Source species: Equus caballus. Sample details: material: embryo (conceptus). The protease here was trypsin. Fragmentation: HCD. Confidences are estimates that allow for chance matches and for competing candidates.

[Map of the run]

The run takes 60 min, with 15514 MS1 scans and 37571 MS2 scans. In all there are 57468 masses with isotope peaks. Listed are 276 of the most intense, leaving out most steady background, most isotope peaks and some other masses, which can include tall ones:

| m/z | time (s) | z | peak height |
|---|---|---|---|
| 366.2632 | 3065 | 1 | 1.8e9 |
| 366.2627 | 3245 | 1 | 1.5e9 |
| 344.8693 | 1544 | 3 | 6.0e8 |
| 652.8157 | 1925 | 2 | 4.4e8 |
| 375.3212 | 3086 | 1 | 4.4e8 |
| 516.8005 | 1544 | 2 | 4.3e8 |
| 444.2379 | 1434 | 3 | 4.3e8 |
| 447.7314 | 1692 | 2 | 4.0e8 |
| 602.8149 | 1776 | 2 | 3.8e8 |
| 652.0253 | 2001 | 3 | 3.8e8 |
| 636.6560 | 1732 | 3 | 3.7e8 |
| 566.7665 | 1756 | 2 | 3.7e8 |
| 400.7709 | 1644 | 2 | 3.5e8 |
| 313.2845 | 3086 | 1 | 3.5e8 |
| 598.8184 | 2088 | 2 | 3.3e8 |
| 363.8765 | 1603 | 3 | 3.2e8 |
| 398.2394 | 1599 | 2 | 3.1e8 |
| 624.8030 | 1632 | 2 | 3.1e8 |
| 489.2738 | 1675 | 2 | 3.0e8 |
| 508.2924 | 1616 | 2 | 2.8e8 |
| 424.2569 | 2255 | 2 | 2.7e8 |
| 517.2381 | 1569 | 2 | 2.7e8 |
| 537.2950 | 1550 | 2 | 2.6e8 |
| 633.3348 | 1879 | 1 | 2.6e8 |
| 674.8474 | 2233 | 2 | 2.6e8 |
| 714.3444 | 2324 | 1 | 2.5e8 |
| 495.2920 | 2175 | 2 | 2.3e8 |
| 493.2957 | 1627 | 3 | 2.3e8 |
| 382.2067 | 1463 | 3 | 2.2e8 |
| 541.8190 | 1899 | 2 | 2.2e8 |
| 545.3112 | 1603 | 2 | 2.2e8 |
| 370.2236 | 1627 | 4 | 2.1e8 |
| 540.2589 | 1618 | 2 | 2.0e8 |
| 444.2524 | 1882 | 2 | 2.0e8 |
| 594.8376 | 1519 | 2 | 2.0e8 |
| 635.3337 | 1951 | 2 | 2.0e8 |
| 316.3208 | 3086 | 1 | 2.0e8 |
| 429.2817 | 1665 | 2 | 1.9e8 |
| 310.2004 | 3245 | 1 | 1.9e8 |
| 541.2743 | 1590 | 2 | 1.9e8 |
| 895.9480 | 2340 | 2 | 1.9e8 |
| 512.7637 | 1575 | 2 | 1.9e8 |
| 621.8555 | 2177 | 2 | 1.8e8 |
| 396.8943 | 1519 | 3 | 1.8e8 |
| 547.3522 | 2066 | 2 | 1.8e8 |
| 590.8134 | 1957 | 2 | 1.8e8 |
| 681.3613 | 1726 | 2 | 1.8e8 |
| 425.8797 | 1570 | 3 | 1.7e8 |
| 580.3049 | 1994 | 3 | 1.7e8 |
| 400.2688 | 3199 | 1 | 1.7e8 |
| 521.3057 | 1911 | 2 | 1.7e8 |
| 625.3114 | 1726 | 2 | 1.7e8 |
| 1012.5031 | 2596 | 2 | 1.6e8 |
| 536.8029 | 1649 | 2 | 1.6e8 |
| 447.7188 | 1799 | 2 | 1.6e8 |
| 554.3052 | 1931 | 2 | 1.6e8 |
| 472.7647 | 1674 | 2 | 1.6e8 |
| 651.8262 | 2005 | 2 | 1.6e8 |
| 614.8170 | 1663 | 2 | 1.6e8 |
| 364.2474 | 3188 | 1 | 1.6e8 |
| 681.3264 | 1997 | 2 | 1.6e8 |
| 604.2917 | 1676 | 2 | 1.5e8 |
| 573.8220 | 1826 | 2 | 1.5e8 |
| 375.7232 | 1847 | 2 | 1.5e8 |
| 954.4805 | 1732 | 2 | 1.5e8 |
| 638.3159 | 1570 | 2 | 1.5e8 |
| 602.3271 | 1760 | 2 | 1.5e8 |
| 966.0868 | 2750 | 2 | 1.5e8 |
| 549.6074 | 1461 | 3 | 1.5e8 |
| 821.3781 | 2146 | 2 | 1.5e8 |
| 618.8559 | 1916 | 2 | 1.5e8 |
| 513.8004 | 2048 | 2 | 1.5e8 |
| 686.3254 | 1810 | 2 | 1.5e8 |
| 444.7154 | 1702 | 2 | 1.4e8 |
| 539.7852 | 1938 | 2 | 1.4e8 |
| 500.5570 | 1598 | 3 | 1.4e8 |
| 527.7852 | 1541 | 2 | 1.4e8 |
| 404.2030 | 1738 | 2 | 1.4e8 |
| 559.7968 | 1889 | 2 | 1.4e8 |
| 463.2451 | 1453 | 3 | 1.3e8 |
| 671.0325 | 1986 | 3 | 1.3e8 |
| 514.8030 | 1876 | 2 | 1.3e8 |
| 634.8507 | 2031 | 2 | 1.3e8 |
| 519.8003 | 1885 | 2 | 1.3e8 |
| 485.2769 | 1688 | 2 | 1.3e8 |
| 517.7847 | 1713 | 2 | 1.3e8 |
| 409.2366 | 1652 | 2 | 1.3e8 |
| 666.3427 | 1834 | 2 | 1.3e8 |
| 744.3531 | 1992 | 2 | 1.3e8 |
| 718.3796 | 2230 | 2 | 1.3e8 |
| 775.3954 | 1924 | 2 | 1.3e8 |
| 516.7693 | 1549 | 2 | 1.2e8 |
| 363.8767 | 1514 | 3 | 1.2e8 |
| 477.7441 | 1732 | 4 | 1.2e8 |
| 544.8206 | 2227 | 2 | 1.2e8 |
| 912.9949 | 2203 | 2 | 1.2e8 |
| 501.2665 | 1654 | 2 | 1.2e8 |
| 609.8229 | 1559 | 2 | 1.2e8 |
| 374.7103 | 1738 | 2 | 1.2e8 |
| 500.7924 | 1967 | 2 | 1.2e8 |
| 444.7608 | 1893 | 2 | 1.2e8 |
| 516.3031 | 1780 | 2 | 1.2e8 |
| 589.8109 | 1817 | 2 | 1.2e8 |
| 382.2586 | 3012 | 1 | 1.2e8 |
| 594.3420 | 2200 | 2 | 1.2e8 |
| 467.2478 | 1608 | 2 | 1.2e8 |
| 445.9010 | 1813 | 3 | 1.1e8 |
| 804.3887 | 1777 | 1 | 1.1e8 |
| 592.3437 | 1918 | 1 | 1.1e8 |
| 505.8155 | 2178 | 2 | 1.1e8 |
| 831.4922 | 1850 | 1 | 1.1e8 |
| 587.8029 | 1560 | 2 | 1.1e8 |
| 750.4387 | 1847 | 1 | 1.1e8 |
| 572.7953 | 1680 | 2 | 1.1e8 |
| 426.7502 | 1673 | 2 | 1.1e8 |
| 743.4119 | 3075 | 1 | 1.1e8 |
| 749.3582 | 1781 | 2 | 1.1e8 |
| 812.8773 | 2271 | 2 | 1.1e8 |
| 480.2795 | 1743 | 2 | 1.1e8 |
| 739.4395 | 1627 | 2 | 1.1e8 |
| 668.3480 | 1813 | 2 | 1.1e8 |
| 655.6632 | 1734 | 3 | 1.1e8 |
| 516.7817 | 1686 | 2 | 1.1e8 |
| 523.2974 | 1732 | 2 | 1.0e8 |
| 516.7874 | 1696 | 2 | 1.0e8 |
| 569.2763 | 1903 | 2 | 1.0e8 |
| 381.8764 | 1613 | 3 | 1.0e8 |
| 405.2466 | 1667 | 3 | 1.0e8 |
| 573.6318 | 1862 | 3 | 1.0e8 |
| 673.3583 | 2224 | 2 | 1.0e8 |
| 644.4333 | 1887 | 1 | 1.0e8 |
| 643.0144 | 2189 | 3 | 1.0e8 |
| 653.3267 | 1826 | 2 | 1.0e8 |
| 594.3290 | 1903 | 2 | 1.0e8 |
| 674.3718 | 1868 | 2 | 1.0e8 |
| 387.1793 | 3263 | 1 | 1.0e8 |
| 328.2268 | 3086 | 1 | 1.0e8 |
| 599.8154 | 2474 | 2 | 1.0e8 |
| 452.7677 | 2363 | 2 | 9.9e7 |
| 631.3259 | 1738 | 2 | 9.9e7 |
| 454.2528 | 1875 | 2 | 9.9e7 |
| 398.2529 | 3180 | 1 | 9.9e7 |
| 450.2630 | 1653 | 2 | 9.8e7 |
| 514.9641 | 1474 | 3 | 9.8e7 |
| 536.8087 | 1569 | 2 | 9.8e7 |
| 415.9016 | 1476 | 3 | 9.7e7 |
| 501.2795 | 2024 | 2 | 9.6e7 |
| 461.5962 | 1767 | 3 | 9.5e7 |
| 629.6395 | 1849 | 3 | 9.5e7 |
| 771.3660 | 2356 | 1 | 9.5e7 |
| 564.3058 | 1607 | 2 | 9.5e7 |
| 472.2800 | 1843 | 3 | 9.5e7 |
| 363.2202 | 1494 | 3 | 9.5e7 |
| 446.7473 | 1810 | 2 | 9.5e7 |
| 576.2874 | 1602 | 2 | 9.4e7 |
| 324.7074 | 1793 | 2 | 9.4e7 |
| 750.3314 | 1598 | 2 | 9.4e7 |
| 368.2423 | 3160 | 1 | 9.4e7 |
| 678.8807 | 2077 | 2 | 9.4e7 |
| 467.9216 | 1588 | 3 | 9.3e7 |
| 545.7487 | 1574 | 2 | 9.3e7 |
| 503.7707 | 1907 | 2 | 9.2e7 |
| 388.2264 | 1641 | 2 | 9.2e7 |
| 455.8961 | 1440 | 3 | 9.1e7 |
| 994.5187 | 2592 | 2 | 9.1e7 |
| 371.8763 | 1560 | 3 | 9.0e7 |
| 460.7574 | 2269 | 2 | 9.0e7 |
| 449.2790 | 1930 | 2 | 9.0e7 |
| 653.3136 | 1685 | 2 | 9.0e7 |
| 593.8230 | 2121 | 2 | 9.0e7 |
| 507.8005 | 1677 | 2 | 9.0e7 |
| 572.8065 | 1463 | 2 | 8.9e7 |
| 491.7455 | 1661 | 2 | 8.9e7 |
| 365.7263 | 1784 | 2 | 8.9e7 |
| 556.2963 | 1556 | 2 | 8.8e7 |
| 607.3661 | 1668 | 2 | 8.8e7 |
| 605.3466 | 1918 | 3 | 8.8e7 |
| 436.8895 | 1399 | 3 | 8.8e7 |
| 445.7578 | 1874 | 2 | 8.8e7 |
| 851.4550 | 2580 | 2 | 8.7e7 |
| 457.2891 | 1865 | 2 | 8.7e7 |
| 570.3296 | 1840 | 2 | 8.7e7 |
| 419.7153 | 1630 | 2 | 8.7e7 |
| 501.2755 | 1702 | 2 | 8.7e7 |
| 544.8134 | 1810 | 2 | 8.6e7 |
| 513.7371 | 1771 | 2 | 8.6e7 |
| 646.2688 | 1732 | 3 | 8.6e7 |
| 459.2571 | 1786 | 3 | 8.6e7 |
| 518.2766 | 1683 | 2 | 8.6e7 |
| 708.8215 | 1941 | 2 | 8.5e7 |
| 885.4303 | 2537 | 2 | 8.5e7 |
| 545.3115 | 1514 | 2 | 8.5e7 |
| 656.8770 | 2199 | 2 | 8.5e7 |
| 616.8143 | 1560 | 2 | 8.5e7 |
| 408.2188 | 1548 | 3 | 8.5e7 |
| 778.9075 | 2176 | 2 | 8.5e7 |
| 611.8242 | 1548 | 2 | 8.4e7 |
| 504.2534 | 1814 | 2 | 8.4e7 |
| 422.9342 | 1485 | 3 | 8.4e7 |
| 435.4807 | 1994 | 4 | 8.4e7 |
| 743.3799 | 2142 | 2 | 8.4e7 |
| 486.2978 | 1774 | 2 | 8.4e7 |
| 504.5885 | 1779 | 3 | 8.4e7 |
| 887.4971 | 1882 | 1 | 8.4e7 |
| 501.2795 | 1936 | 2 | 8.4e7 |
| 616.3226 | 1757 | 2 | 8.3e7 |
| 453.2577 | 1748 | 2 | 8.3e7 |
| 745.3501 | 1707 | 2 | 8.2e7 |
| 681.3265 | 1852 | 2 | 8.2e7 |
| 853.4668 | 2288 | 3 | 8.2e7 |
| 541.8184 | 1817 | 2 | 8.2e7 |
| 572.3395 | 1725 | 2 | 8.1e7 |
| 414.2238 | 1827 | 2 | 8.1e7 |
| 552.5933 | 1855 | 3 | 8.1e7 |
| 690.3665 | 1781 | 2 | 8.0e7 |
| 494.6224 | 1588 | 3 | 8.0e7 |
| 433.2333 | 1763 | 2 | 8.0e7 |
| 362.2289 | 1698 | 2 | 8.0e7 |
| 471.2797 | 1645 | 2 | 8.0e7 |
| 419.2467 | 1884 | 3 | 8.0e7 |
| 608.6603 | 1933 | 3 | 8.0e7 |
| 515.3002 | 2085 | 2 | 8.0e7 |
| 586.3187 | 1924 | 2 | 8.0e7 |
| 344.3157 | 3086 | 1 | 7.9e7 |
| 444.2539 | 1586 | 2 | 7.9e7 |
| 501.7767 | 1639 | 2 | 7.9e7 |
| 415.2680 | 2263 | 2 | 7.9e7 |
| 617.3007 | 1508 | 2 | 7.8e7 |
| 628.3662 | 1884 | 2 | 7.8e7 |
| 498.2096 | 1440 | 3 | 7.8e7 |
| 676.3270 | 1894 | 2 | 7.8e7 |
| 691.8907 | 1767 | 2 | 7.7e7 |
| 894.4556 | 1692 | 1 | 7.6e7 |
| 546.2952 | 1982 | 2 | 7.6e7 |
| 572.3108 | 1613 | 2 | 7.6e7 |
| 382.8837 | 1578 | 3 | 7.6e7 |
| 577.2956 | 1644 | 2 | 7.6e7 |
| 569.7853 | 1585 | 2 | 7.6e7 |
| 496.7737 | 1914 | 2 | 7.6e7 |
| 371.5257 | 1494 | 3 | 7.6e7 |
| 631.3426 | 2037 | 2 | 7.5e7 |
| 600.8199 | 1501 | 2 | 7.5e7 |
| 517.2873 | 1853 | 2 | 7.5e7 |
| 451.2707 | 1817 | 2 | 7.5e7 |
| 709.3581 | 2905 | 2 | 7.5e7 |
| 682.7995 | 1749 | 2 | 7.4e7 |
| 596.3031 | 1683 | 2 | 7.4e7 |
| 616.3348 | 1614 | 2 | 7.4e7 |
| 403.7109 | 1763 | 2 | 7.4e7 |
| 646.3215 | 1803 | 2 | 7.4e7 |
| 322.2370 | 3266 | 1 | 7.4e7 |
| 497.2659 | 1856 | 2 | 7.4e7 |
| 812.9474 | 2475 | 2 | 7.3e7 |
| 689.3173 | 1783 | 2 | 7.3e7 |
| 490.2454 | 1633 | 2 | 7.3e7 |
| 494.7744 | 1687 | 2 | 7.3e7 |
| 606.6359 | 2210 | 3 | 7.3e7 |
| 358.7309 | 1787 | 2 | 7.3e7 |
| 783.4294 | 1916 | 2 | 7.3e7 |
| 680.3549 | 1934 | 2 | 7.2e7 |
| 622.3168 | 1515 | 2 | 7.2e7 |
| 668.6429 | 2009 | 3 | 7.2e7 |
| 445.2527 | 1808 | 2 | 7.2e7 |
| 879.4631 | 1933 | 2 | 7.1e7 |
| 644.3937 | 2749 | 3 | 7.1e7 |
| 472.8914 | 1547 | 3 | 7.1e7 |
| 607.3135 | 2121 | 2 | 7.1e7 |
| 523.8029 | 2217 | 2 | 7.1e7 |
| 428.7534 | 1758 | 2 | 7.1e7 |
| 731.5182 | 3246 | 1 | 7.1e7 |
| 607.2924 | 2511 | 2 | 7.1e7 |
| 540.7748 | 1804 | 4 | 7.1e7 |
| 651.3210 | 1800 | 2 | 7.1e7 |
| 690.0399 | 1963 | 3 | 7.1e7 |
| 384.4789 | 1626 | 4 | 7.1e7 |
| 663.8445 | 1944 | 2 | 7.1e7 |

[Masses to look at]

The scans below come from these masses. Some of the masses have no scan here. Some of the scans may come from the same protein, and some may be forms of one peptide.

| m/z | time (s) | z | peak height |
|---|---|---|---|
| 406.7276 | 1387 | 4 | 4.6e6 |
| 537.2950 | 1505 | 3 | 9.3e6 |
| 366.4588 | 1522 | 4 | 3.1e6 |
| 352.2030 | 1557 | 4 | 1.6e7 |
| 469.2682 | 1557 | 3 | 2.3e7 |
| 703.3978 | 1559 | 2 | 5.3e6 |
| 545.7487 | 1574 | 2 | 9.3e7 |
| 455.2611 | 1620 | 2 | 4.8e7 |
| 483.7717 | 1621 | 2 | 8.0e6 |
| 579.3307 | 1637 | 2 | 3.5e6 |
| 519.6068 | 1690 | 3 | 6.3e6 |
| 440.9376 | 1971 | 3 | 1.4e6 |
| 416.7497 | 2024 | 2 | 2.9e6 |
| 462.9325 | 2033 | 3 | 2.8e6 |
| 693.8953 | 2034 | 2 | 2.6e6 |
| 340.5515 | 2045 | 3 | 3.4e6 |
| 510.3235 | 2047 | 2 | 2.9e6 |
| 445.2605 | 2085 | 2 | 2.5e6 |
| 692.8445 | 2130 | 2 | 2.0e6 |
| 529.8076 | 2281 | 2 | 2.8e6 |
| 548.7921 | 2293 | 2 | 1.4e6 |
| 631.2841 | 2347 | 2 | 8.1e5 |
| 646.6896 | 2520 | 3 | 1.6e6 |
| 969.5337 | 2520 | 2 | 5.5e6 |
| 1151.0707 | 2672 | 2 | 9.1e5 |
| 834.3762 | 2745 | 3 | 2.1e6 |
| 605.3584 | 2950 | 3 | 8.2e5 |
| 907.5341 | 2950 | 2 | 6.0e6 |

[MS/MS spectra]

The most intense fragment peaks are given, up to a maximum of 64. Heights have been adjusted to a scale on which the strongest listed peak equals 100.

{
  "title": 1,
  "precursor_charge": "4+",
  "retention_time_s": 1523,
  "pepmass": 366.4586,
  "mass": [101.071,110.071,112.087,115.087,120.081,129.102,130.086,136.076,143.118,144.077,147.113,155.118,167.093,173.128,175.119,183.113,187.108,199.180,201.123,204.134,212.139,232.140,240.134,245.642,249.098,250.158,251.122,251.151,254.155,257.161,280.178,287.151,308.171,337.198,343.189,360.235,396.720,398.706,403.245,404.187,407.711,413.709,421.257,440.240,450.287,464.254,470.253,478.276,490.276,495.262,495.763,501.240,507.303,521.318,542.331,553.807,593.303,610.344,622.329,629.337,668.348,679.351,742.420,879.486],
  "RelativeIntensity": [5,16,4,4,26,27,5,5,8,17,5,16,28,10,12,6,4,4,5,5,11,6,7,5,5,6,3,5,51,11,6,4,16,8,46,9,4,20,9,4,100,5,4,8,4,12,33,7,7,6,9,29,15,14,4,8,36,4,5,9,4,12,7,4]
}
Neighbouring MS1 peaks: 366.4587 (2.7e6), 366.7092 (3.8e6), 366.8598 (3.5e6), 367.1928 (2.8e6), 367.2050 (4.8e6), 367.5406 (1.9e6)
Suggested sequence: VGSLVQHLKPGD[Carbamidomethyl]R
P(correct): 0.70
Lower-ranked matches: -
From: Sorbitol dehydrogenase (SORD, F7A1C3), if the peptide is right
Annotation: [(175.119, "y1"), (404.187, "y3"), (501.240, "y4"), (251.122, "y4 2+"), (629.337, "y5"), (742.420, "y6"), (879.486, "y7"), (440.240, "y7 2+"), (553.807, "y9 2+"), (610.344, "y10 2+"), (495.262, "y8-H2O 2+"), (495.763, "y8-NH3 2+"), (521.318, "b10-H2O 2+"), (129.102, "a2"), (478.276, "internal-LVQH"), (507.303, "internal-QHLK"), (101.071, "Q immonium"), (110.071, "H immonium"), (112.087, "R-NH3 immonium")]

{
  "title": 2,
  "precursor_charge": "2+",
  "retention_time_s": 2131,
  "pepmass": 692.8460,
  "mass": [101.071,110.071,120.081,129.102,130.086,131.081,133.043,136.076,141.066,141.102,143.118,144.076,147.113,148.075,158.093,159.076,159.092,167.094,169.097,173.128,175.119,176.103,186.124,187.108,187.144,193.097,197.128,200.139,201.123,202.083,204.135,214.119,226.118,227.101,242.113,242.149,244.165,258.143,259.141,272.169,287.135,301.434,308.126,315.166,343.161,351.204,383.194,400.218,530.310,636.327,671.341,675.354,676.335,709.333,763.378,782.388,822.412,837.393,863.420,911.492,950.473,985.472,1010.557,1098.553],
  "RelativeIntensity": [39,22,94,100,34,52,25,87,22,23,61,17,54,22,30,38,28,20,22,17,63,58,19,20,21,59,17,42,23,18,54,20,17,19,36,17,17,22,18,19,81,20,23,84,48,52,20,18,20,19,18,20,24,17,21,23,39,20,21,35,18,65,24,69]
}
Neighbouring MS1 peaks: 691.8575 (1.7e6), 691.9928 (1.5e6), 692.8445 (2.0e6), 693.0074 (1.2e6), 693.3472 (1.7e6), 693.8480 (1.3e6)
Suggested sequence: [Carbamidomethyl]-TQLYEYLQNR
P(correct): 0.80
Lower-ranked matches: -
From: Nucleolar protein 58 (NOP58, A0A3Q2GTM2), if the peptide is right
Annotation: [(175.119, "y1"), (530.310, "y4"), (822.412, "y6"), (985.472, "y7"), (1098.553, "y8"), (159.076, "b1"), (287.135, "b2"), (400.218, "b3"), (158.093, "y1-NH3"), (676.335, "y5-NH3"), (383.194, "b3-NH3"), (131.081, "a1"), (259.141, "a2"), (101.071, "Q immonium"), (136.076, "Y immonium")]

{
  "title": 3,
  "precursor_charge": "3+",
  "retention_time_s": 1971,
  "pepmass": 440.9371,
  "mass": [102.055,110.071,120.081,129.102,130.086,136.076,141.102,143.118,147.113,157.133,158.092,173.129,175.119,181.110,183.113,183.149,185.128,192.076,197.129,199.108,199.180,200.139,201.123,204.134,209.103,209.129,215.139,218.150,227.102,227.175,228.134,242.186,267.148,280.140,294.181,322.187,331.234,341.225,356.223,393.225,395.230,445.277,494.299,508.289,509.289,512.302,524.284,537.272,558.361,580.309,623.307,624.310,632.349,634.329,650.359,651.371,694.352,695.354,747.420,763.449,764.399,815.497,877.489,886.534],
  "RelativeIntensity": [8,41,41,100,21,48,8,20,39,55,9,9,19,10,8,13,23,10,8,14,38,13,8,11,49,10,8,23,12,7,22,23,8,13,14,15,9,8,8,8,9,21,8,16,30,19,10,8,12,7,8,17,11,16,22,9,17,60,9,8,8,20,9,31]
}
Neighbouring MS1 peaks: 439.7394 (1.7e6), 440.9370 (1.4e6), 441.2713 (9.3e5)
Suggested sequence: LIAHAGSLLNLAK
P(correct): 0.99
Lower-ranked matches: -
From: Nucleolar protein 58 (NOP58, A0A3Q2GTM2)
Annotation: [(147.113, "y1"), (218.150, "y2"), (331.234, "y3"), (445.277, "y4"), (558.361, "y5"), (815.497, "y8"), (886.534, "y9"), (512.302, "y10 2+"), (227.175, "b2"), (650.359, "b7"), (763.449, "b8"), (129.102, "y1-H2O"), (130.086, "y1-NH3"), (200.139, "y2-H2O"), (201.123, "y2-NH3"), (632.349, "b7-H2O"), (199.180, "a2"), (280.140, "internal-AHA"), (322.187, "internal-IAH"), (393.225, "internal-IAHA"), (110.071, "H immonium")]

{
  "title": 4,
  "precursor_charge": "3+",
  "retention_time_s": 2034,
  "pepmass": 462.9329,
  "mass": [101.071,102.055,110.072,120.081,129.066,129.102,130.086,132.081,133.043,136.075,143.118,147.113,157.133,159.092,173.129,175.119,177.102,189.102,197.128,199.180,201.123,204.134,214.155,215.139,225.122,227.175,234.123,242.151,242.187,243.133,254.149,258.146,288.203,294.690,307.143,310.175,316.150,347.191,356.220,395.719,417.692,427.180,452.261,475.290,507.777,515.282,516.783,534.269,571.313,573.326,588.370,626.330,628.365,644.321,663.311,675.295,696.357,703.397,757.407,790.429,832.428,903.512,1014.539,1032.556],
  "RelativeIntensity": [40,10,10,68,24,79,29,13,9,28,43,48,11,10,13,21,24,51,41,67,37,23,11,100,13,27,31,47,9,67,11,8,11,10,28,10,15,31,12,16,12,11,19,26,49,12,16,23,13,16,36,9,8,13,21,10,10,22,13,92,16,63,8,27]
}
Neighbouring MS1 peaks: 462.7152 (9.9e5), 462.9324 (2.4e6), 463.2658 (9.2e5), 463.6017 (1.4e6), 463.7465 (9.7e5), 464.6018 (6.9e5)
Suggested sequence: GALLELSDLKAEK
P(correct): 0.99
Lower-ranked matches: -
From: Stearoyl-CoA desaturase (SCD, F7DN83)
Annotation: [(147.113, "y1"), (347.191, "y3"), (475.290, "y4"), (588.370, "y5"), (294.690, "y5 2+"), (703.397, "y6"), (790.429, "y7"), (395.719, "y7 2+"), (903.512, "y8"), (452.261, "y8 2+"), (1032.556, "y9"), (516.783, "y9 2+"), (573.326, "y10 2+"), (129.066, "b2"), (242.151, "b3"), (129.102, "y1-H2O"), (130.086, "y1-NH3"), (258.146, "y2-H2O"), (1014.539, "y9-H2O"), (507.777, "y9-H2O 2+"), (101.071, "a2"), (214.155, "a3"), (316.150, "internal-LSD"), (356.220, "internal-LLE"), (102.055, "E immonium")]

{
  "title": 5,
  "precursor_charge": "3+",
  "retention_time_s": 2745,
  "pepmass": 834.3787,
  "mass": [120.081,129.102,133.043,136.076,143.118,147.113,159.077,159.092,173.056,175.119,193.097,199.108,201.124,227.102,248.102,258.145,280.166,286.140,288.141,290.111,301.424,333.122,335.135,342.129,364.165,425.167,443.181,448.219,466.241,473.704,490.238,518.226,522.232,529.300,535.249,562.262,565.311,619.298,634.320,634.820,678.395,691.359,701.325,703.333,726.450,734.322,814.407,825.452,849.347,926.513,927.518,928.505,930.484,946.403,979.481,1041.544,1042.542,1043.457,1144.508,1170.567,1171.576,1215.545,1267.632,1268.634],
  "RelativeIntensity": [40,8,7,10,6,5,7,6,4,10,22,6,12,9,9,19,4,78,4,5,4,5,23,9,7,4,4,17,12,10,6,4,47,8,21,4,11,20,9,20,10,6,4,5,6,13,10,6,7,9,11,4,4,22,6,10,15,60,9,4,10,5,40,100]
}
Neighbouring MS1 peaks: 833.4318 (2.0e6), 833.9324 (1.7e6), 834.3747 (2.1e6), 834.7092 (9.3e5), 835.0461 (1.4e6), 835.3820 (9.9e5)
Suggested sequence: [Carbamidomethyl]-YNLSPSIFFC[Carbamidomethyl]ATPPDDGNLC[Carbamidomethyl]R
P(correct): 0.70
Lower-ranked matches: -
From: Sorbitol dehydrogenase (SORD, F7A1C3), if the peptide is right
Annotation: [(175.119, "y1"), (619.298, "y5"), (734.322, "y6"), (849.347, "y7"), (946.403, "y8"), (473.704, "y8 2+"), (1043.457, "y9"), (522.232, "y9 2+"), (1144.508, "y10"), (1215.545, "y11"), (335.135, "b2"), (448.219, "b3"), (535.249, "b4"), (979.481, "b8"), (518.226, "b4-NH3"), (701.325, "b6-H2O"), (814.407, "b7-H2O"), (193.097, "a1"), (173.056, "internal-DG"), (199.108, "internal-TP"), (201.124, "internal-LS"), (333.122, "internal-C[Carbamidomethyl]AT"), (425.167, "internal-PPDD"), (120.081, "F immonium"), (133.043, "C(cam) immonium"), (136.076, "Y immonium")]

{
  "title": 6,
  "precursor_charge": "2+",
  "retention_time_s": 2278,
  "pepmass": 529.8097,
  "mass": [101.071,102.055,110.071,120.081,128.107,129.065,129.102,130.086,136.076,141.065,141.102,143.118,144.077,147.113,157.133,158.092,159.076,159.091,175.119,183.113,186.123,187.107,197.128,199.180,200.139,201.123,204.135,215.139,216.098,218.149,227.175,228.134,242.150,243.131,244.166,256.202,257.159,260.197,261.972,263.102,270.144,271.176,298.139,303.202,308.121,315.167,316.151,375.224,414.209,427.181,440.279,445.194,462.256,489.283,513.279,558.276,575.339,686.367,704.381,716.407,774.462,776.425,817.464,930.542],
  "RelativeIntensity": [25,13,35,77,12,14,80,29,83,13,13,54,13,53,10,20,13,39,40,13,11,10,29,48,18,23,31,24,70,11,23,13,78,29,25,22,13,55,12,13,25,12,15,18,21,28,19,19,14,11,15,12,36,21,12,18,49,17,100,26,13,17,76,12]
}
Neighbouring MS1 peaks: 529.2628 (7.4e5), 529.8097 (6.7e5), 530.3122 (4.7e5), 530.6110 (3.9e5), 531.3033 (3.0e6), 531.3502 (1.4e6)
Against scan 4, this peptide measures about 328.17 Da lighter. Recurring here: that scan's b2, b3 and y1. Moved by the same mass: scan 4's y5 to 260.197 (y2 here), y6 to 375.224 (y3 here), y7 to 462.256 (y4 here), y8 to 575.339 (y5 here), y9 to 704.381 (y6 here).
Suggested sequence: GALLELSDLK
P(correct): 0.99
Lower-ranked matches: -
From: Stearoyl-CoA desaturase (SCD, F7DN83)
Annotation: [(147.113, "y1"), (260.197, "y2"), (375.224, "y3"), (462.256, "y4"), (575.339, "y5"), (704.381, "y6"), (817.464, "y7"), (930.542, "y8"), (129.065, "b2"), (242.150, "b3"), (129.102, "y1-H2O"), (130.086, "y1-NH3"), (686.367, "y6-H2O"), (101.071, "a2"), (298.139, "internal-LSD-H2O"), (316.151, "internal-LSD"), (445.194, "internal-ELSD"), (102.055, "E immonium")]

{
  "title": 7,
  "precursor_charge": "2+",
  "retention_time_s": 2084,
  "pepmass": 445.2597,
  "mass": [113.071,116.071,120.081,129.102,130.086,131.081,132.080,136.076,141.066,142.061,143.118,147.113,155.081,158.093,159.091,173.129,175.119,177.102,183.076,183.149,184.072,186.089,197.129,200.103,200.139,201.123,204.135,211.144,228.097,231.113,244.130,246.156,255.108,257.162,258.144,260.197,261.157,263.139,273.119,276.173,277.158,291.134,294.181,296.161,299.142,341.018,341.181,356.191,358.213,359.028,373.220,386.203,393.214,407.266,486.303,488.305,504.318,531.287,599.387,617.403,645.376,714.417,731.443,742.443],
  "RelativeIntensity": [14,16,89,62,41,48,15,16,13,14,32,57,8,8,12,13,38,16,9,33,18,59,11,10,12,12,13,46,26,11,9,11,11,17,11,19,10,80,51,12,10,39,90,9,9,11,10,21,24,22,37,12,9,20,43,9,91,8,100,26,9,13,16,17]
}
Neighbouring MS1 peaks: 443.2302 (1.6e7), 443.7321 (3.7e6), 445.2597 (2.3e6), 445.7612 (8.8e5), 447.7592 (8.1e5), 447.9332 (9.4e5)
Suggested sequence: [Carbamidomethyl]-TNLPIFK
P(correct): 0.90
Lower-ranked matches: -
From: Sorting nexin-3 (SNX3, F6VUD7)
Annotation: [(147.113, "y1"), (294.181, "y2"), (407.266, "y3"), (504.318, "y4"), (617.403, "y5"), (731.443, "y6"), (273.119, "b2"), (386.203, "b3"), (129.102, "y1-H2O"), (130.086, "y1-NH3"), (277.158, "y2-NH3"), (486.303, "y4-H2O"), (714.417, "y6-NH3"), (255.108, "b2-H2O"), (131.081, "a1"), (358.213, "internal-PIF"), (120.081, "F immonium")]

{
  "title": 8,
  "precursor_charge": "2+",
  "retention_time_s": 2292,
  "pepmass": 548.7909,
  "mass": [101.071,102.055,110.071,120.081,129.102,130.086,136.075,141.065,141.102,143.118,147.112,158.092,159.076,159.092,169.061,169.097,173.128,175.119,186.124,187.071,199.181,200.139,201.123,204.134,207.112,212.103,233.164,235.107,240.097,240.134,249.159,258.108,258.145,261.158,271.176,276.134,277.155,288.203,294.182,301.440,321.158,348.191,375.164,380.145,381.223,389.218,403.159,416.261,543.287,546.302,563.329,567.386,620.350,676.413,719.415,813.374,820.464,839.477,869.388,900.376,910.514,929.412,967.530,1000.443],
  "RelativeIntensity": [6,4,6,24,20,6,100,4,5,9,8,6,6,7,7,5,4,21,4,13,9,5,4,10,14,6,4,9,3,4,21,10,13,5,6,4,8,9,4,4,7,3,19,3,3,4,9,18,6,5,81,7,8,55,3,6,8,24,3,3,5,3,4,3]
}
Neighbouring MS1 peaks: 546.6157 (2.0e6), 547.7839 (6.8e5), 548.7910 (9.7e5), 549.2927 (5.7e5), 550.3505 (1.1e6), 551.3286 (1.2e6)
Suggested sequence: EGAYLFQLR
P(correct): 0.99
Lower-ranked matches: -
From: Kunitz-type protease inhibitor 1 (SPINT1, A0A3Q2H2E8)
Annotation: [(175.119, "y1"), (288.203, "y2"), (416.261, "y3"), (563.329, "y4"), (676.413, "y5"), (839.477, "y6"), (910.514, "y7"), (967.530, "y8"), (187.071, "b2"), (258.108, "b3"), (158.092, "y1-NH3"), (271.176, "y2-NH3"), (546.302, "y4-NH3"), (169.061, "b2-H2O"), (240.097, "b3-H2O"), (403.159, "b4-H2O"), (102.055, "a1"), (159.076, "a2"), (207.112, "internal-AY-CO"), (233.164, "internal-LF-CO"), (235.107, "internal-AY"), (249.159, "internal-YL-CO"), (261.158, "internal-LF"), (276.134, "internal-FQ"), (277.155, "internal-YL"), (348.191, "internal-AYL"), (389.218, "internal-LFQ"), (101.071, "Q immonium"), (120.081, "F immonium"), (136.075, "Y immonium")]

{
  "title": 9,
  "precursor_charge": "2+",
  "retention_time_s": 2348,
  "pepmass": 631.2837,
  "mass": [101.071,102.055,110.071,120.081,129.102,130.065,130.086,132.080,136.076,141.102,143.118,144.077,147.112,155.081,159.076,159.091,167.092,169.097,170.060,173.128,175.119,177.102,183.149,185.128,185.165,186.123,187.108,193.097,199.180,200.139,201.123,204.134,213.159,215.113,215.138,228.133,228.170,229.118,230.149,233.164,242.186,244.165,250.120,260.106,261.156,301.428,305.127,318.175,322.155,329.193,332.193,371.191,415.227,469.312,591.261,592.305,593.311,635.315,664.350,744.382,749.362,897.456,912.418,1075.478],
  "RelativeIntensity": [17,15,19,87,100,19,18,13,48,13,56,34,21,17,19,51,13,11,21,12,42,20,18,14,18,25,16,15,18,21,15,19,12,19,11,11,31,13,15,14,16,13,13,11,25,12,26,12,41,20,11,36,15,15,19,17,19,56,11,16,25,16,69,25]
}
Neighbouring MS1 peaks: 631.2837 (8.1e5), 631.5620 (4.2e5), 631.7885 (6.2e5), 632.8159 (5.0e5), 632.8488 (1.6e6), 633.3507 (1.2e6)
Suggested sequence: WYYNPFSER
P(correct): 0.99
Lower-ranked matches: -
From: Kunitz-type protease inhibitor 1 (SPINT1, A0A3Q2H2E8)
Annotation: [(175.119, "y1"), (635.315, "y5"), (749.362, "y6"), (912.418, "y7"), (1075.478, "y8"), (322.155, "a2"), (102.055, "E immonium"), (120.081, "F immonium"), (136.076, "Y immonium"), (159.091, "W immonium")]

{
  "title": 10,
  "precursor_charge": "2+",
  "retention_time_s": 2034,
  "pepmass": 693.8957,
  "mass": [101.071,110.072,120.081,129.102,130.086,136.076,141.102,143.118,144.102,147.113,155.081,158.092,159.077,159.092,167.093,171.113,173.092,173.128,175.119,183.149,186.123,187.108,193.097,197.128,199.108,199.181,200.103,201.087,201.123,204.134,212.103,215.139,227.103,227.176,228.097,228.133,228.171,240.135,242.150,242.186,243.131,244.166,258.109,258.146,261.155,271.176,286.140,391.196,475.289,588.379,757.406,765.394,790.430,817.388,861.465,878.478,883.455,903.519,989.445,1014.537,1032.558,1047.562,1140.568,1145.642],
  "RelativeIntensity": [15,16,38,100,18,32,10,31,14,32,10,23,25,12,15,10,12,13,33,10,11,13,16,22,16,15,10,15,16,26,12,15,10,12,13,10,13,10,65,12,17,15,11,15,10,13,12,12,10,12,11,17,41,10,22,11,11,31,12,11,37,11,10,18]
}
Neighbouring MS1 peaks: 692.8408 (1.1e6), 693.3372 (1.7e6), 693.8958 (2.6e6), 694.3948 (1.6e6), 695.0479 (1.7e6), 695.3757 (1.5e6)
The same neutral mass as scan 4, at another charge and at about the same time. Shared peaks include scan 4's b3, y1, y4, y5, y7, y8 and y9.
Suggested sequence: GALLELSDLKAEK
P(correct): 0.99
Lower-ranked matches: -
From: Stearoyl-CoA desaturase (SCD, F7DN83)
Annotation: [(147.113, "y1"), (475.289, "y4"), (588.379, "y5"), (790.430, "y7"), (903.519, "y8"), (1032.558, "y9"), (1145.642, "y10"), (242.150, "b3"), (129.102, "y1-H2O"), (130.086, "y1-NH3"), (258.146, "y2-H2O"), (1014.537, "y9-H2O"), (101.071, "a2")]

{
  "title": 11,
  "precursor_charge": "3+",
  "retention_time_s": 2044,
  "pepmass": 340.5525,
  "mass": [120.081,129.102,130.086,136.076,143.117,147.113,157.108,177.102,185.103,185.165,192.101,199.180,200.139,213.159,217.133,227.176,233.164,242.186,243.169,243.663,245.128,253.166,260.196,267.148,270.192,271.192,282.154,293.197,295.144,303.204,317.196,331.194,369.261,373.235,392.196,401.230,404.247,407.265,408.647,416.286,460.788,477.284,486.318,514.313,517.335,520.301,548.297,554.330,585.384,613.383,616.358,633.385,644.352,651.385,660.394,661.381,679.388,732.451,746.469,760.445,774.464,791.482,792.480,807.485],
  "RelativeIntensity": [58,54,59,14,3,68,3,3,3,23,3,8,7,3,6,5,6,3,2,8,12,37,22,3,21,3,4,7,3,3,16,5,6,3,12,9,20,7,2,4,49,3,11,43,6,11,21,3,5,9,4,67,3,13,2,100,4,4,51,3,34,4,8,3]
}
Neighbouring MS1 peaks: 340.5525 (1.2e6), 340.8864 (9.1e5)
Suggested sequence: VIRPFFLK
P(correct): 0.99
Lower-ranked matches: -
From: Receptor expression-enhancing protein (REEP5, A0A9L0RD83)
Annotation: [(147.113, "y1"), (260.196, "y2"), (407.265, "y3"), (554.330, "y4"), (651.385, "y5"), (807.485, "y6"), (404.247, "y6 2+"), (460.788, "y7 2+"), (213.159, "b2"), (369.261, "b3"), (613.383, "b5"), (760.445, "b6"), (129.102, "y1-H2O"), (130.086, "y1-NH3"), (242.186, "y2-H2O"), (243.169, "y2-NH3"), (185.165, "a2"), (585.384, "a5"), (732.451, "a6"), (392.196, "internal-PFF"), (401.230, "internal-RPF"), (514.313, "internal-IRPF"), (548.297, "internal-RPFF"), (120.081, "F immonium")]

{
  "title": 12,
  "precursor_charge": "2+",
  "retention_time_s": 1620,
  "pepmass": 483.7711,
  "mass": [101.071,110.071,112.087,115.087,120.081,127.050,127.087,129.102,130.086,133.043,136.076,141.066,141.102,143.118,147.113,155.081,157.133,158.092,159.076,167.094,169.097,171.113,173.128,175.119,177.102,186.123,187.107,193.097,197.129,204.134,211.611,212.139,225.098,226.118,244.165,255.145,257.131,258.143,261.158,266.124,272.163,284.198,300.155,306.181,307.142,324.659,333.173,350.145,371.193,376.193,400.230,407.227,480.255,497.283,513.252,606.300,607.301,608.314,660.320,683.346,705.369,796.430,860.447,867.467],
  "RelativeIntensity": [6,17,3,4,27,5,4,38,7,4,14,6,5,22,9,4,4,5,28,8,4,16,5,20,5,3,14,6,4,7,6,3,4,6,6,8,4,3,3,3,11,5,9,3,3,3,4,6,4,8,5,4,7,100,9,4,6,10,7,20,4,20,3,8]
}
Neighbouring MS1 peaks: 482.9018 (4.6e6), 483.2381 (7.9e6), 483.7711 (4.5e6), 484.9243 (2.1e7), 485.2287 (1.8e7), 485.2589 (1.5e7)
Suggested sequence: VAIE[Carbamidomethyl]PGAPR
P(correct): 0.90
Lower-ranked matches: -
From: Sorbitol dehydrogenase (SORD, F7A1C3)
Annotation: [(175.119, "y1"), (400.230, "y4"), (497.283, "y5"), (683.346, "y6"), (796.430, "y7"), (867.467, "y8"), (171.113, "b2"), (284.198, "b3"), (158.092, "y1-NH3"), (255.145, "y2-NH3"), (480.255, "y5-NH3"), (333.173, "y6-H2O 2+"), (143.118, "a2"), (226.118, "internal-PGA"), (371.193, "internal-AIE[Carbamidomethyl]"), (112.087, "R-NH3 immonium")]

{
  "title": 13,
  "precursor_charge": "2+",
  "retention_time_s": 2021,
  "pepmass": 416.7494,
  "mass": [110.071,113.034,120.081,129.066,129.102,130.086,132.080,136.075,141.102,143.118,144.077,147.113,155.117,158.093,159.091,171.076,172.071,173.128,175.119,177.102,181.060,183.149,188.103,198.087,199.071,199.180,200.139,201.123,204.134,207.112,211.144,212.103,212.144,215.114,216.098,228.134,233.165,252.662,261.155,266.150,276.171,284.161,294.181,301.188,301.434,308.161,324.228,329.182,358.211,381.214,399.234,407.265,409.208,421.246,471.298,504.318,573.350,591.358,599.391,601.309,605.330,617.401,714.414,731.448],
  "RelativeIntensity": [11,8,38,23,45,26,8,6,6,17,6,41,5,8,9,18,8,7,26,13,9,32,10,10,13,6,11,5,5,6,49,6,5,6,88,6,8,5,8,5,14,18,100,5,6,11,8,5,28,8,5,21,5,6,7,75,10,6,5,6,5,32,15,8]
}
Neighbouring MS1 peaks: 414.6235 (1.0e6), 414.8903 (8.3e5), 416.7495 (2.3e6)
Against scan 7, this peptide measures about 57.02 Da lighter. The peaks in common include that scan's y1, y2, y3, y4, y5 and y6. Shifted by that mass: that scan's b2 to 216.098, b3 to 329.182.
Suggested sequence: TNLPIFK
P(correct): 0.99
Lower-ranked matches: -
From: Sorting nexin-3 (SNX3, F6VUD7)
Annotation: [(147.113, "y1"), (294.181, "y2"), (407.265, "y3"), (504.318, "y4"), (252.662, "y4 2+"), (617.401, "y5"), (731.448, "y6"), (216.098, "b2"), (329.182, "b3"), (129.102, "y1-H2O"), (130.086, "y1-NH3"), (276.171, "y2-H2O"), (714.414, "y6-NH3"), (198.087, "b2-H2O"), (199.071, "b2-NH3"), (409.208, "b4-NH3"), (188.103, "a2"), (301.188, "a3"), (183.149, "internal-LP-CO"), (200.139, "internal-NL-CO"), (211.144, "internal-LP"), (228.134, "internal-NL"), (324.228, "internal-LPI"), (358.211, "internal-PIF"), (471.298, "internal-LPIF"), (120.081, "F immonium")]

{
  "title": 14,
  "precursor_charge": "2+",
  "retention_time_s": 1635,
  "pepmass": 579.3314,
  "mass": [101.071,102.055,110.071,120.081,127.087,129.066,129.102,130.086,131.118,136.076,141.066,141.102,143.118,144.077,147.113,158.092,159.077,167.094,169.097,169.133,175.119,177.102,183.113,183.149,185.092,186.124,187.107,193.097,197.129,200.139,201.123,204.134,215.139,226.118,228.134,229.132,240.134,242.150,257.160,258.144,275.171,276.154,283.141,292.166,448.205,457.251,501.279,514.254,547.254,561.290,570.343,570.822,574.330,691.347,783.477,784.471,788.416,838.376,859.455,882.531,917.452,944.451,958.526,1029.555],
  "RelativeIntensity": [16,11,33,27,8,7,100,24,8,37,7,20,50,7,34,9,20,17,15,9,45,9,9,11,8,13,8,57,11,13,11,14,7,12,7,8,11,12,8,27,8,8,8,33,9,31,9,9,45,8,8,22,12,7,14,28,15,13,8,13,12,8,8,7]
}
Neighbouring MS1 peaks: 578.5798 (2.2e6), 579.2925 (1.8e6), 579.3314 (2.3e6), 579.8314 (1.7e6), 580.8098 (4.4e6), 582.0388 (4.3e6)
Suggested sequence: KAAVNLLGDEK
P(correct): 0.99
Lower-ranked matches: -
From: Receptor expression-enhancing protein (REEP5, A0A9L0RD83)
Annotation: [(147.113, "y1"), (276.154, "y2"), (448.205, "y4"), (561.290, "y5"), (788.416, "y7"), (958.526, "y9"), (1029.555, "y10"), (200.139, "b2"), (129.102, "y1-H2O"), (130.086, "y1-NH3"), (258.144, "y2-H2O"), (183.113, "b2-NH3"), (570.822, "p-NH3 2+"), (102.055, "E immonium")]

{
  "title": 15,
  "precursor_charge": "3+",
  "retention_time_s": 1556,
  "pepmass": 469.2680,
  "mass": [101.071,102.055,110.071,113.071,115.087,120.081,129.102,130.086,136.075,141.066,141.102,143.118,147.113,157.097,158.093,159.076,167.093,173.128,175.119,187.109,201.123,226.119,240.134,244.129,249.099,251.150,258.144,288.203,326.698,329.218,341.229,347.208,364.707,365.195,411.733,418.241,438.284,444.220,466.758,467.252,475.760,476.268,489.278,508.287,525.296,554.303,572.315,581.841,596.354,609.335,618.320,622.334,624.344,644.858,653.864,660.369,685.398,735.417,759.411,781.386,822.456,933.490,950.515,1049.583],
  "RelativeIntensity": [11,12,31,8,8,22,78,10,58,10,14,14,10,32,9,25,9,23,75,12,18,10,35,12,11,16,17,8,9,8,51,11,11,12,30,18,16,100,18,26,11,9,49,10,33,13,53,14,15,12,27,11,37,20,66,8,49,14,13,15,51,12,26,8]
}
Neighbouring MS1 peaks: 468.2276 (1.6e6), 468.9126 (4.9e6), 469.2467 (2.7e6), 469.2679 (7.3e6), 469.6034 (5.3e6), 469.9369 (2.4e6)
Suggested sequence: VGSLVQHLKPGDR
P(correct): 0.99
Lower-ranked matches: -
From: Sorbitol dehydrogenase (SORD, F7A1C3)
Annotation: [(175.119, "y1"), (444.220, "y4"), (572.315, "y5"), (685.398, "y6"), (822.456, "y7"), (411.733, "y7 2+"), (950.515, "y8"), (475.760, "y8 2+"), (1049.583, "y9"), (525.296, "y9 2+"), (581.841, "y10 2+"), (653.864, "y12 2+"), (157.097, "b2"), (244.129, "b3"), (158.093, "y1-NH3"), (554.303, "y5-H2O"), (933.490, "y8-NH3"), (466.758, "y8-H2O 2+"), (467.252, "y8-NH3 2+"), (644.858, "y12-H2O 2+"), (226.119, "b3-H2O"), (129.102, "a2"), (173.128, "internal-SL-CO"), (201.123, "internal-SL"), (240.134, "internal-GSL-H2O"), (251.150, "internal-HL"), (258.144, "internal-GSL"), (365.195, "internal-VQH"), (101.071, "Q immonium"), (110.071, "H immonium")]

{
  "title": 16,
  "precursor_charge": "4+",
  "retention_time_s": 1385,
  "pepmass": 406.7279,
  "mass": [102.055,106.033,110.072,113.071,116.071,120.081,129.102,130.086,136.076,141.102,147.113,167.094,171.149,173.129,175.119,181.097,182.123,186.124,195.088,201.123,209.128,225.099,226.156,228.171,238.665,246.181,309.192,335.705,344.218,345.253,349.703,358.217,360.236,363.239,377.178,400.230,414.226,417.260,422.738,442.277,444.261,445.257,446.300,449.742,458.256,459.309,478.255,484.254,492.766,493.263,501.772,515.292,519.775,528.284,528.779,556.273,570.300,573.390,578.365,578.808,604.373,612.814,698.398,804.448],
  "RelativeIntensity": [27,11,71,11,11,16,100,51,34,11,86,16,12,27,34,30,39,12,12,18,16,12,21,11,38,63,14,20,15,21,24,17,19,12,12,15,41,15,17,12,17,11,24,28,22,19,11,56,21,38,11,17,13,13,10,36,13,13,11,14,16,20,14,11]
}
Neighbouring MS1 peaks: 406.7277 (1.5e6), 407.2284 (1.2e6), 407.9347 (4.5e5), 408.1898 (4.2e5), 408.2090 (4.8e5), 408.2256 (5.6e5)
Suggested sequence: [Carbamidomethyl]-KPMVLGHEASATVVK
P(correct): 0.65
Lower-ranked matches: KPMVLGH[Carbamidomethyl]EASATVVK (prob. 0.05)
Positional isomers that this scan does not fully resolve.
From: Sorbitol dehydrogenase (SORD, F7A1C3), if the peptide is right
Annotation for the leading candidate: [(147.113, "y1"), (246.181, "y2"), (345.253, "y3"), (173.129, "y3 2+"), (446.300, "y4"), (604.373, "y6"), (804.448, "y8"), (186.124, "b1"), (493.263, "b14 3+"), (129.102, "y1-H2O"), (130.086, "y1-NH3"), (228.171, "y2-H2O"), (501.772, "b9-H2O 2+"), (102.055, "E immonium"), (110.072, "H immonium")]

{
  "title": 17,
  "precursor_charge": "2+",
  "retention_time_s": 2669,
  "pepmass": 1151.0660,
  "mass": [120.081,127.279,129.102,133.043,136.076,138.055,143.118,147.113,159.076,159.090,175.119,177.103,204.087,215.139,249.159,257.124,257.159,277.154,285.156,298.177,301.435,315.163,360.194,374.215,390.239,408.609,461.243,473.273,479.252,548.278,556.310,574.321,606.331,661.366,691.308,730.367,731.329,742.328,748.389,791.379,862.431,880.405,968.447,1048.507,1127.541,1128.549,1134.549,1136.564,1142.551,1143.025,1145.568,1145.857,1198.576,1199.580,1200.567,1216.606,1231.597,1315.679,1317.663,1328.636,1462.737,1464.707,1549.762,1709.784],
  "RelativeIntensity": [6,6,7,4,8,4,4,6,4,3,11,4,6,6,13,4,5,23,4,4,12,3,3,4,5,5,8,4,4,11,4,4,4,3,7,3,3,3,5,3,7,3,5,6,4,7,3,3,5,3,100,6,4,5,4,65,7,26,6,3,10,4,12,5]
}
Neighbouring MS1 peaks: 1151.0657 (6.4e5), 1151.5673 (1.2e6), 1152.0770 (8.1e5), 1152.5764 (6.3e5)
Suggested sequence: LYITTC[Carbamidomethyl]SFVAPWNSLSSAQR
P(correct): 0.99
Lower-ranked matches: -
From: Metalloproteinase inhibitor 1 (TIMP1, O02722)
Annotation: [(175.119, "y1"), (374.215, "y3"), (461.243, "y4"), (548.278, "y5"), (661.366, "y6"), (748.389, "y7"), (862.431, "y8"), (1048.507, "y9"), (1145.568, "y10"), (1216.606, "y11"), (1315.679, "y12"), (1462.737, "y13"), (1549.762, "y14"), (1709.784, "y15"), (277.154, "b2"), (390.239, "b3"), (1127.541, "y10-H2O"), (1128.549, "y10-NH3"), (1198.576, "y11-H2O"), (1199.580, "y11-NH3"), (473.273, "b4-H2O"), (574.321, "b5-H2O"), (968.447, "b8-H2O"), (249.159, "a2"), (1142.551, "p-NH3 2+"), (159.076, "internal-SA"), (215.139, "internal-IT"), (479.252, "internal-YITT"), (120.081, "F immonium"), (133.043, "C(cam) immonium"), (136.076, "Y immonium"), (159.090, "W immonium")]

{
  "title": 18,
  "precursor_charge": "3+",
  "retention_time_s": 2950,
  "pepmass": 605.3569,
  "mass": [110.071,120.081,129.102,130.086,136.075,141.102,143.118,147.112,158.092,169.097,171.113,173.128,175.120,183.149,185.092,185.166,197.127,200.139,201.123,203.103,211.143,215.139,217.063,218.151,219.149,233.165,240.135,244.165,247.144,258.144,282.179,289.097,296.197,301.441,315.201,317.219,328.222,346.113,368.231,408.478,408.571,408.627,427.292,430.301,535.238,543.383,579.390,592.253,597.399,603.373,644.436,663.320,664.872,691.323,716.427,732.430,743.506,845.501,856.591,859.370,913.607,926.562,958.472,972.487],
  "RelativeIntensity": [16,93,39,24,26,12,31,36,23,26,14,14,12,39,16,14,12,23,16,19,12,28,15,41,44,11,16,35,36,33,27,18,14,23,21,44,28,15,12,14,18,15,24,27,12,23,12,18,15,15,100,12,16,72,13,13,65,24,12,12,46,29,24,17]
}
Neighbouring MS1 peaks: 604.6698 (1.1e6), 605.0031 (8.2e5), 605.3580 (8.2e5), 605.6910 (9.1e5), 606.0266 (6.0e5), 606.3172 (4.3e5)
Suggested sequence: VFVC[Carbamidomethyl]GAGPIGLVTLLVAK
P(correct): 0.99
Lower-ranked matches: -
From: Sorbitol dehydrogenase (SORD, F7A1C3)
Annotation: [(147.112, "y1"), (218.151, "y2"), (317.219, "y3"), (430.301, "y4"), (543.383, "y5"), (644.436, "y6"), (743.506, "y7"), (856.591, "y8"), (913.607, "y9"), (247.144, "b2"), (691.323, "b7"), (958.472, "b10"), (129.102, "y1-H2O"), (130.086, "y1-NH3"), (200.139, "y2-H2O"), (201.123, "y2-NH3"), (219.149, "a2"), (143.118, "internal-IG-CO"), (171.113, "internal-IG"), (183.149, "internal-PI-CO"), (197.127, "internal-TL-H2O"), (211.143, "internal-PI"), (215.139, "internal-TL"), (289.097, "internal-C[Carbamidomethyl]GA"), (328.222, "internal-TLL"), (427.292, "internal-LVTL"), (120.081, "F immonium")]

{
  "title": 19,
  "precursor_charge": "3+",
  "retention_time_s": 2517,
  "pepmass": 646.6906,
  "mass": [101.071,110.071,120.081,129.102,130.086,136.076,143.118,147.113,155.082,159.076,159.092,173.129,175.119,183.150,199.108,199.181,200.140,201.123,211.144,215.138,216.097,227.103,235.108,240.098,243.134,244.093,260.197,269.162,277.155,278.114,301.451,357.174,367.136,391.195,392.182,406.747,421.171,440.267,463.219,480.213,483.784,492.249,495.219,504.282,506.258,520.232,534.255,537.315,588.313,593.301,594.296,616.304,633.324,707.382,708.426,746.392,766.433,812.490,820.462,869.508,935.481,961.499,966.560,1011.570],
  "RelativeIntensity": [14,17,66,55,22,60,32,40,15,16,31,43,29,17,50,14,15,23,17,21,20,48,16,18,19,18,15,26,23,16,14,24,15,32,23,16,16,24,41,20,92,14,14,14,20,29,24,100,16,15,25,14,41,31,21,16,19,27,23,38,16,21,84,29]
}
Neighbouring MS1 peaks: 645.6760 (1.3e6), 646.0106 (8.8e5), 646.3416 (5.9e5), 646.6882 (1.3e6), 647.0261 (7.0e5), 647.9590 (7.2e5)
Suggested sequence: LENYLIPEPGPNEVLLK
P(correct): 0.99
Lower-ranked matches: -
From: Sorbitol dehydrogenase (SORD, F7A1C3)
Annotation: [(147.113, "y1"), (260.197, "y2"), (812.490, "y7"), (406.747, "y7 2+"), (869.508, "y8"), (966.560, "y9"), (483.784, "y9 2+"), (243.134, "b2"), (357.174, "b3"), (633.324, "b5"), (129.102, "y1-H2O"), (130.086, "y1-NH3"), (588.313, "y11-NH3 2+"), (215.138, "a2"), (391.195, "internal-NYL"), (495.219, "internal-PGPNE"), (504.282, "internal-NYLI"), (136.076, "Y immonium")]

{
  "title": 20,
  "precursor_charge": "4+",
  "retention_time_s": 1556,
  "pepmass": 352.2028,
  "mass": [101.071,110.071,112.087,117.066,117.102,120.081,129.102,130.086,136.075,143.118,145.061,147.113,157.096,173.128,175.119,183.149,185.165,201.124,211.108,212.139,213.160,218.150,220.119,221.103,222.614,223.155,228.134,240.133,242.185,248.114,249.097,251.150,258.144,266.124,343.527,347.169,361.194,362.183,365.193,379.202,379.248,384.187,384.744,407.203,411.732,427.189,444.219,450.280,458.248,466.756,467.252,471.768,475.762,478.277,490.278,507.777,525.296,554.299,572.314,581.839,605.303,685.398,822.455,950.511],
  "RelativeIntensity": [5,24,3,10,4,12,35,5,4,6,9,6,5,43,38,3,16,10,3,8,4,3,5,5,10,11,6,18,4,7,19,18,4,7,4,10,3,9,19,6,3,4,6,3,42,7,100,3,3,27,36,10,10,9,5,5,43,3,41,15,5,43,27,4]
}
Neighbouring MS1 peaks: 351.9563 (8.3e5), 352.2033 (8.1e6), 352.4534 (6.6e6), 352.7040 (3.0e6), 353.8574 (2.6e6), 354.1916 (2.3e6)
The same neutral mass as scan 15, at another charge and at about the same time. The peaks in common include scan 15's y5, y6, y7, y7 2+, y8, y8 2+, y9 2+ and y10 2+.
Suggested sequence: VGSLVQHLKPGDR
P(correct): 0.99
Lower-ranked matches: -
From: Sorbitol dehydrogenase (SORD, F7A1C3)
Annotation: [(175.119, "y1"), (347.169, "y3"), (444.219, "y4"), (222.614, "y4 2+"), (572.314, "y5"), (685.398, "y6"), (822.455, "y7"), (411.732, "y7 2+"), (950.511, "y8"), (475.762, "y8 2+"), (525.296, "y9 2+"), (581.839, "y10 2+"), (157.096, "b2"), (427.189, "y4-NH3"), (554.299, "y5-H2O"), (466.756, "y8-H2O 2+"), (467.252, "y8-NH3 2+"), (129.102, "a2"), (117.066, "internal-GS-CO"), (145.061, "internal-GS"), (173.128, "internal-SL-CO"), (185.165, "internal-LV-CO"), (201.124, "internal-SL"), (213.160, "internal-LV"), (223.155, "internal-HL-CO"), (228.134, "internal-VQ"), (240.133, "internal-GSL-H2O"), (242.185, "internal-LK"), (251.150, "internal-HL"), (258.144, "internal-GSL"), (266.124, "internal-QH"), (365.193, "internal-VQH"), (478.277, "internal-LVQH"), (101.071, "Q immonium"), (110.071, "H immonium"), (112.087, "R-NH3 immonium")]

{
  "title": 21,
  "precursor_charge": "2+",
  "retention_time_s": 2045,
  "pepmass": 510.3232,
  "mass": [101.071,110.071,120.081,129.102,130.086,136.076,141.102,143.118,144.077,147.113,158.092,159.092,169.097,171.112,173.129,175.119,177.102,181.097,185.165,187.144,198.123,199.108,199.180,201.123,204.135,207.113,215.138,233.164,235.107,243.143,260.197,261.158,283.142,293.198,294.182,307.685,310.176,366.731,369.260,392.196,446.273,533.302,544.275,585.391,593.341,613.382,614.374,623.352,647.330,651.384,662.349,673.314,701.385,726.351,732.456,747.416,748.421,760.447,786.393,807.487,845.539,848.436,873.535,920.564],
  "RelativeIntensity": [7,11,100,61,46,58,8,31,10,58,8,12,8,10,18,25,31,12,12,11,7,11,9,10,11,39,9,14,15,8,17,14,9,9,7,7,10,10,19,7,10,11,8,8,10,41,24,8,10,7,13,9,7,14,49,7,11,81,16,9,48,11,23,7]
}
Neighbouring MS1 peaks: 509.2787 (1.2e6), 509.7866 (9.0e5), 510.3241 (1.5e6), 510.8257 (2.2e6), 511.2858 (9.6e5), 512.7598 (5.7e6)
Same neutral mass as scan 11, at another charge and at about the same time. Shared peaks include scan 11's b3, b5, b6, y1, y2, y5 and y6.
Suggested sequence: VIRPFFLK
P(correct): 0.99
Lower-ranked matches: -
From: Receptor expression-enhancing protein (REEP5, A0A9L0RD83)
Annotation: [(147.113, "y1"), (260.197, "y2"), (651.384, "y5"), (807.487, "y6"), (920.564, "y7"), (369.260, "b3"), (613.382, "b5"), (760.447, "b6"), (873.535, "b7"), (129.102, "y1-H2O"), (130.086, "y1-NH3"), (185.165, "a2"), (732.456, "a6"), (845.539, "a7"), (392.196, "internal-PFF"), (120.081, "F immonium")]

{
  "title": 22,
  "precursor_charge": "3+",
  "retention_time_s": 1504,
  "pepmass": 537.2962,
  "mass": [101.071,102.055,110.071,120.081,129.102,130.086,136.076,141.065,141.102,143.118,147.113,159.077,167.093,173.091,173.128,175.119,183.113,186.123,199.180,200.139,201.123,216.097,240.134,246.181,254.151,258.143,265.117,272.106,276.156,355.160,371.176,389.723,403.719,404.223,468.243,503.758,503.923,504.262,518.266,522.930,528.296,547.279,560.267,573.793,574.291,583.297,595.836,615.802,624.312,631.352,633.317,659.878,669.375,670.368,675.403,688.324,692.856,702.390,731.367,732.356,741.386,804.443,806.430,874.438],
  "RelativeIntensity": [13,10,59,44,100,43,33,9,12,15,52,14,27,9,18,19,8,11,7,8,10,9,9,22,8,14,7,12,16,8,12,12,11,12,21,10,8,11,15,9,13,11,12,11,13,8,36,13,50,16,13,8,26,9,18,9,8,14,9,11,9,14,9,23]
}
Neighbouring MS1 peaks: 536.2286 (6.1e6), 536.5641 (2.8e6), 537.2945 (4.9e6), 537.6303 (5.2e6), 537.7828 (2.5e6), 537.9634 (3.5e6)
Suggested sequence: unknown

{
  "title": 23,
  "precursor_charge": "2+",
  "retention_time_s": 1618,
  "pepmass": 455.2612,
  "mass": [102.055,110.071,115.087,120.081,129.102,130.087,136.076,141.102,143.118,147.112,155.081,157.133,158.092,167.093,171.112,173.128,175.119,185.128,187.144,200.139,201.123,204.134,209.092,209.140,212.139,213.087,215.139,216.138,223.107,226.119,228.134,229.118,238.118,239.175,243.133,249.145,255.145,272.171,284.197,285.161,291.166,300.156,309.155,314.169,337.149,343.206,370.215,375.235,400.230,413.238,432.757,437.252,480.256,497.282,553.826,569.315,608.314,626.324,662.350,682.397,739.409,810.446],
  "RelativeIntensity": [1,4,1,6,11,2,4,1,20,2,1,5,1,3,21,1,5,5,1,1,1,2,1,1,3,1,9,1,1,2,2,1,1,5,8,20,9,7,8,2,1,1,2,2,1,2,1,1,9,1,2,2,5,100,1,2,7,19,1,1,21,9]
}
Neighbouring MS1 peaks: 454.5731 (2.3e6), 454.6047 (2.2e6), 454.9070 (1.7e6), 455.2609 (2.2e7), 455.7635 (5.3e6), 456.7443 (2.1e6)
Against scan 12, the neutral mass is about 57.02 Da lighter. Shared peaks include that scan's b2, b3, y1, y4 and y5. Shifted by that mass: that scan's y6 to 626.324, y7 to 739.409, y8 to 810.446.
Suggested sequence: VAIEPGAPR
P(correct): 0.99
Lower-ranked matches: -
From: Sorbitol dehydrogenase (SORD, F7A1C3)
Annotation: [(175.119, "y1"), (272.171, "y2"), (343.206, "y3"), (400.230, "y4"), (497.282, "y5"), (249.145, "y5 2+"), (626.324, "y6"), (739.409, "y7"), (810.446, "y8"), (171.112, "b2"), (284.197, "b3"), (413.238, "b4"), (158.092, "y1-NH3"), (255.145, "y2-NH3"), (480.256, "y5-NH3"), (608.314, "y6-H2O"), (143.118, "a2"), (155.081, "internal-PG"), (157.133, "internal-AI-CO"), (185.128, "internal-AI"), (215.139, "internal-IE-CO"), (226.119, "internal-PGA"), (243.133, "internal-IE"), (314.169, "internal-AIE"), (102.055, "E immonium")]

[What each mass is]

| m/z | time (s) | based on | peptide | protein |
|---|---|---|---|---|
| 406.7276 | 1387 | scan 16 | [Carbamidomethyl]-KPMVLGHEASATVVK (uncertain) | SORD, if the peptide is right |
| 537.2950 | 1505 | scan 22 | unknown | - |
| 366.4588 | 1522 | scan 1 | VGSLVQHLKPGD[Carbamidomethyl]R (uncertain) | SORD, if the peptide is right |
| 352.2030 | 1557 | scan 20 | VGSLVQHLKPGDR | SORD |
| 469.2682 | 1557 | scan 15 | VGSLVQHLKPGDR | SORD |
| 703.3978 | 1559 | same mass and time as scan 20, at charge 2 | VGSLVQHLKPGDR | SORD |
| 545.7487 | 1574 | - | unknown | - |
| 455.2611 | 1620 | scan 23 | VAIEPGAPR | SORD |
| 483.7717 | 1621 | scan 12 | VAIE[Carbamidomethyl]PGAPR | SORD |
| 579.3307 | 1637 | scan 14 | KAAVNLLGDEK | REEP5 |
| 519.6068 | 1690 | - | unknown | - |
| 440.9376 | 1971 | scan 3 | LIAHAGSLLNLAK | NOP58 |
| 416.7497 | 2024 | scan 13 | TNLPIFK | SNX3 |
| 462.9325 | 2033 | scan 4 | GALLELSDLKAEK | SCD |
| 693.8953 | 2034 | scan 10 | GALLELSDLKAEK | SCD |
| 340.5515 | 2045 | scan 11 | VIRPFFLK | REEP5 |
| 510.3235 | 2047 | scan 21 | VIRPFFLK | REEP5 |
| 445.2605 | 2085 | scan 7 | [Carbamidomethyl]-TNLPIFK | SNX3 |
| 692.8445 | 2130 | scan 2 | [Carbamidomethyl]-TQLYEYLQNR (uncertain) | NOP58, if the peptide is right |
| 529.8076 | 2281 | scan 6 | GALLELSDLK | SCD |
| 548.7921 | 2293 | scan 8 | EGAYLFQLR | SPINT1 |
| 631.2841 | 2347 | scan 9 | WYYNPFSER | SPINT1 |
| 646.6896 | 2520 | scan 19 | LENYLIPEPGPNEVLLK | SORD |
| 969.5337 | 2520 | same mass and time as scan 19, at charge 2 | LENYLIPEPGPNEVLLK | SORD |
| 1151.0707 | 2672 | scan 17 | LYITTC[Carbamidomethyl]SFVAPWNSLSSAQR | TIMP1 |
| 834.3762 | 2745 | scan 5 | [Carbamidomethyl]-YNLSPSIFFC[Carbamidomethyl]ATPPDDGNLC[Carbamidomethyl]R (uncertain) | SORD, if the peptide is right |
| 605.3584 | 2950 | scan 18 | VFVC[Carbamidomethyl]GAGPIGLVTLLVAK | SORD |
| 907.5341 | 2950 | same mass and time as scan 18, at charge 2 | VFVC[Carbamidomethyl]GAGPIGLVTLLVAK | SORD |

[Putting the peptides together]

- Scans 4, 6 and 10: 2 peptides of Stearoyl-CoA desaturase (SCD, F7DN83). These scans cover residues 197-209 of its 364 residues.
- Scans 8 and 9: 2 peptides of Kunitz-type protease inhibitor 1 (SPINT1, A0A3Q2H2E8). These scans cover residues 517-525 and 692-700 of its 800 residues.
- Scans 11, 14 and 21: 2 peptides of Receptor expression-enhancing protein (REEP5, A0A9L0RD83). These scans cover residues 140-147 and 176-186 of its 189 residues.
- Scans 12, 15, 18, 19, 20 and 23: 4 peptides of Sorbitol dehydrogenase (SORD, F7A1C3). These scans cover residues 21-37, 78-99 and 175-192 of its 356 residues. Scans 1, 5 and 16 may belong here too.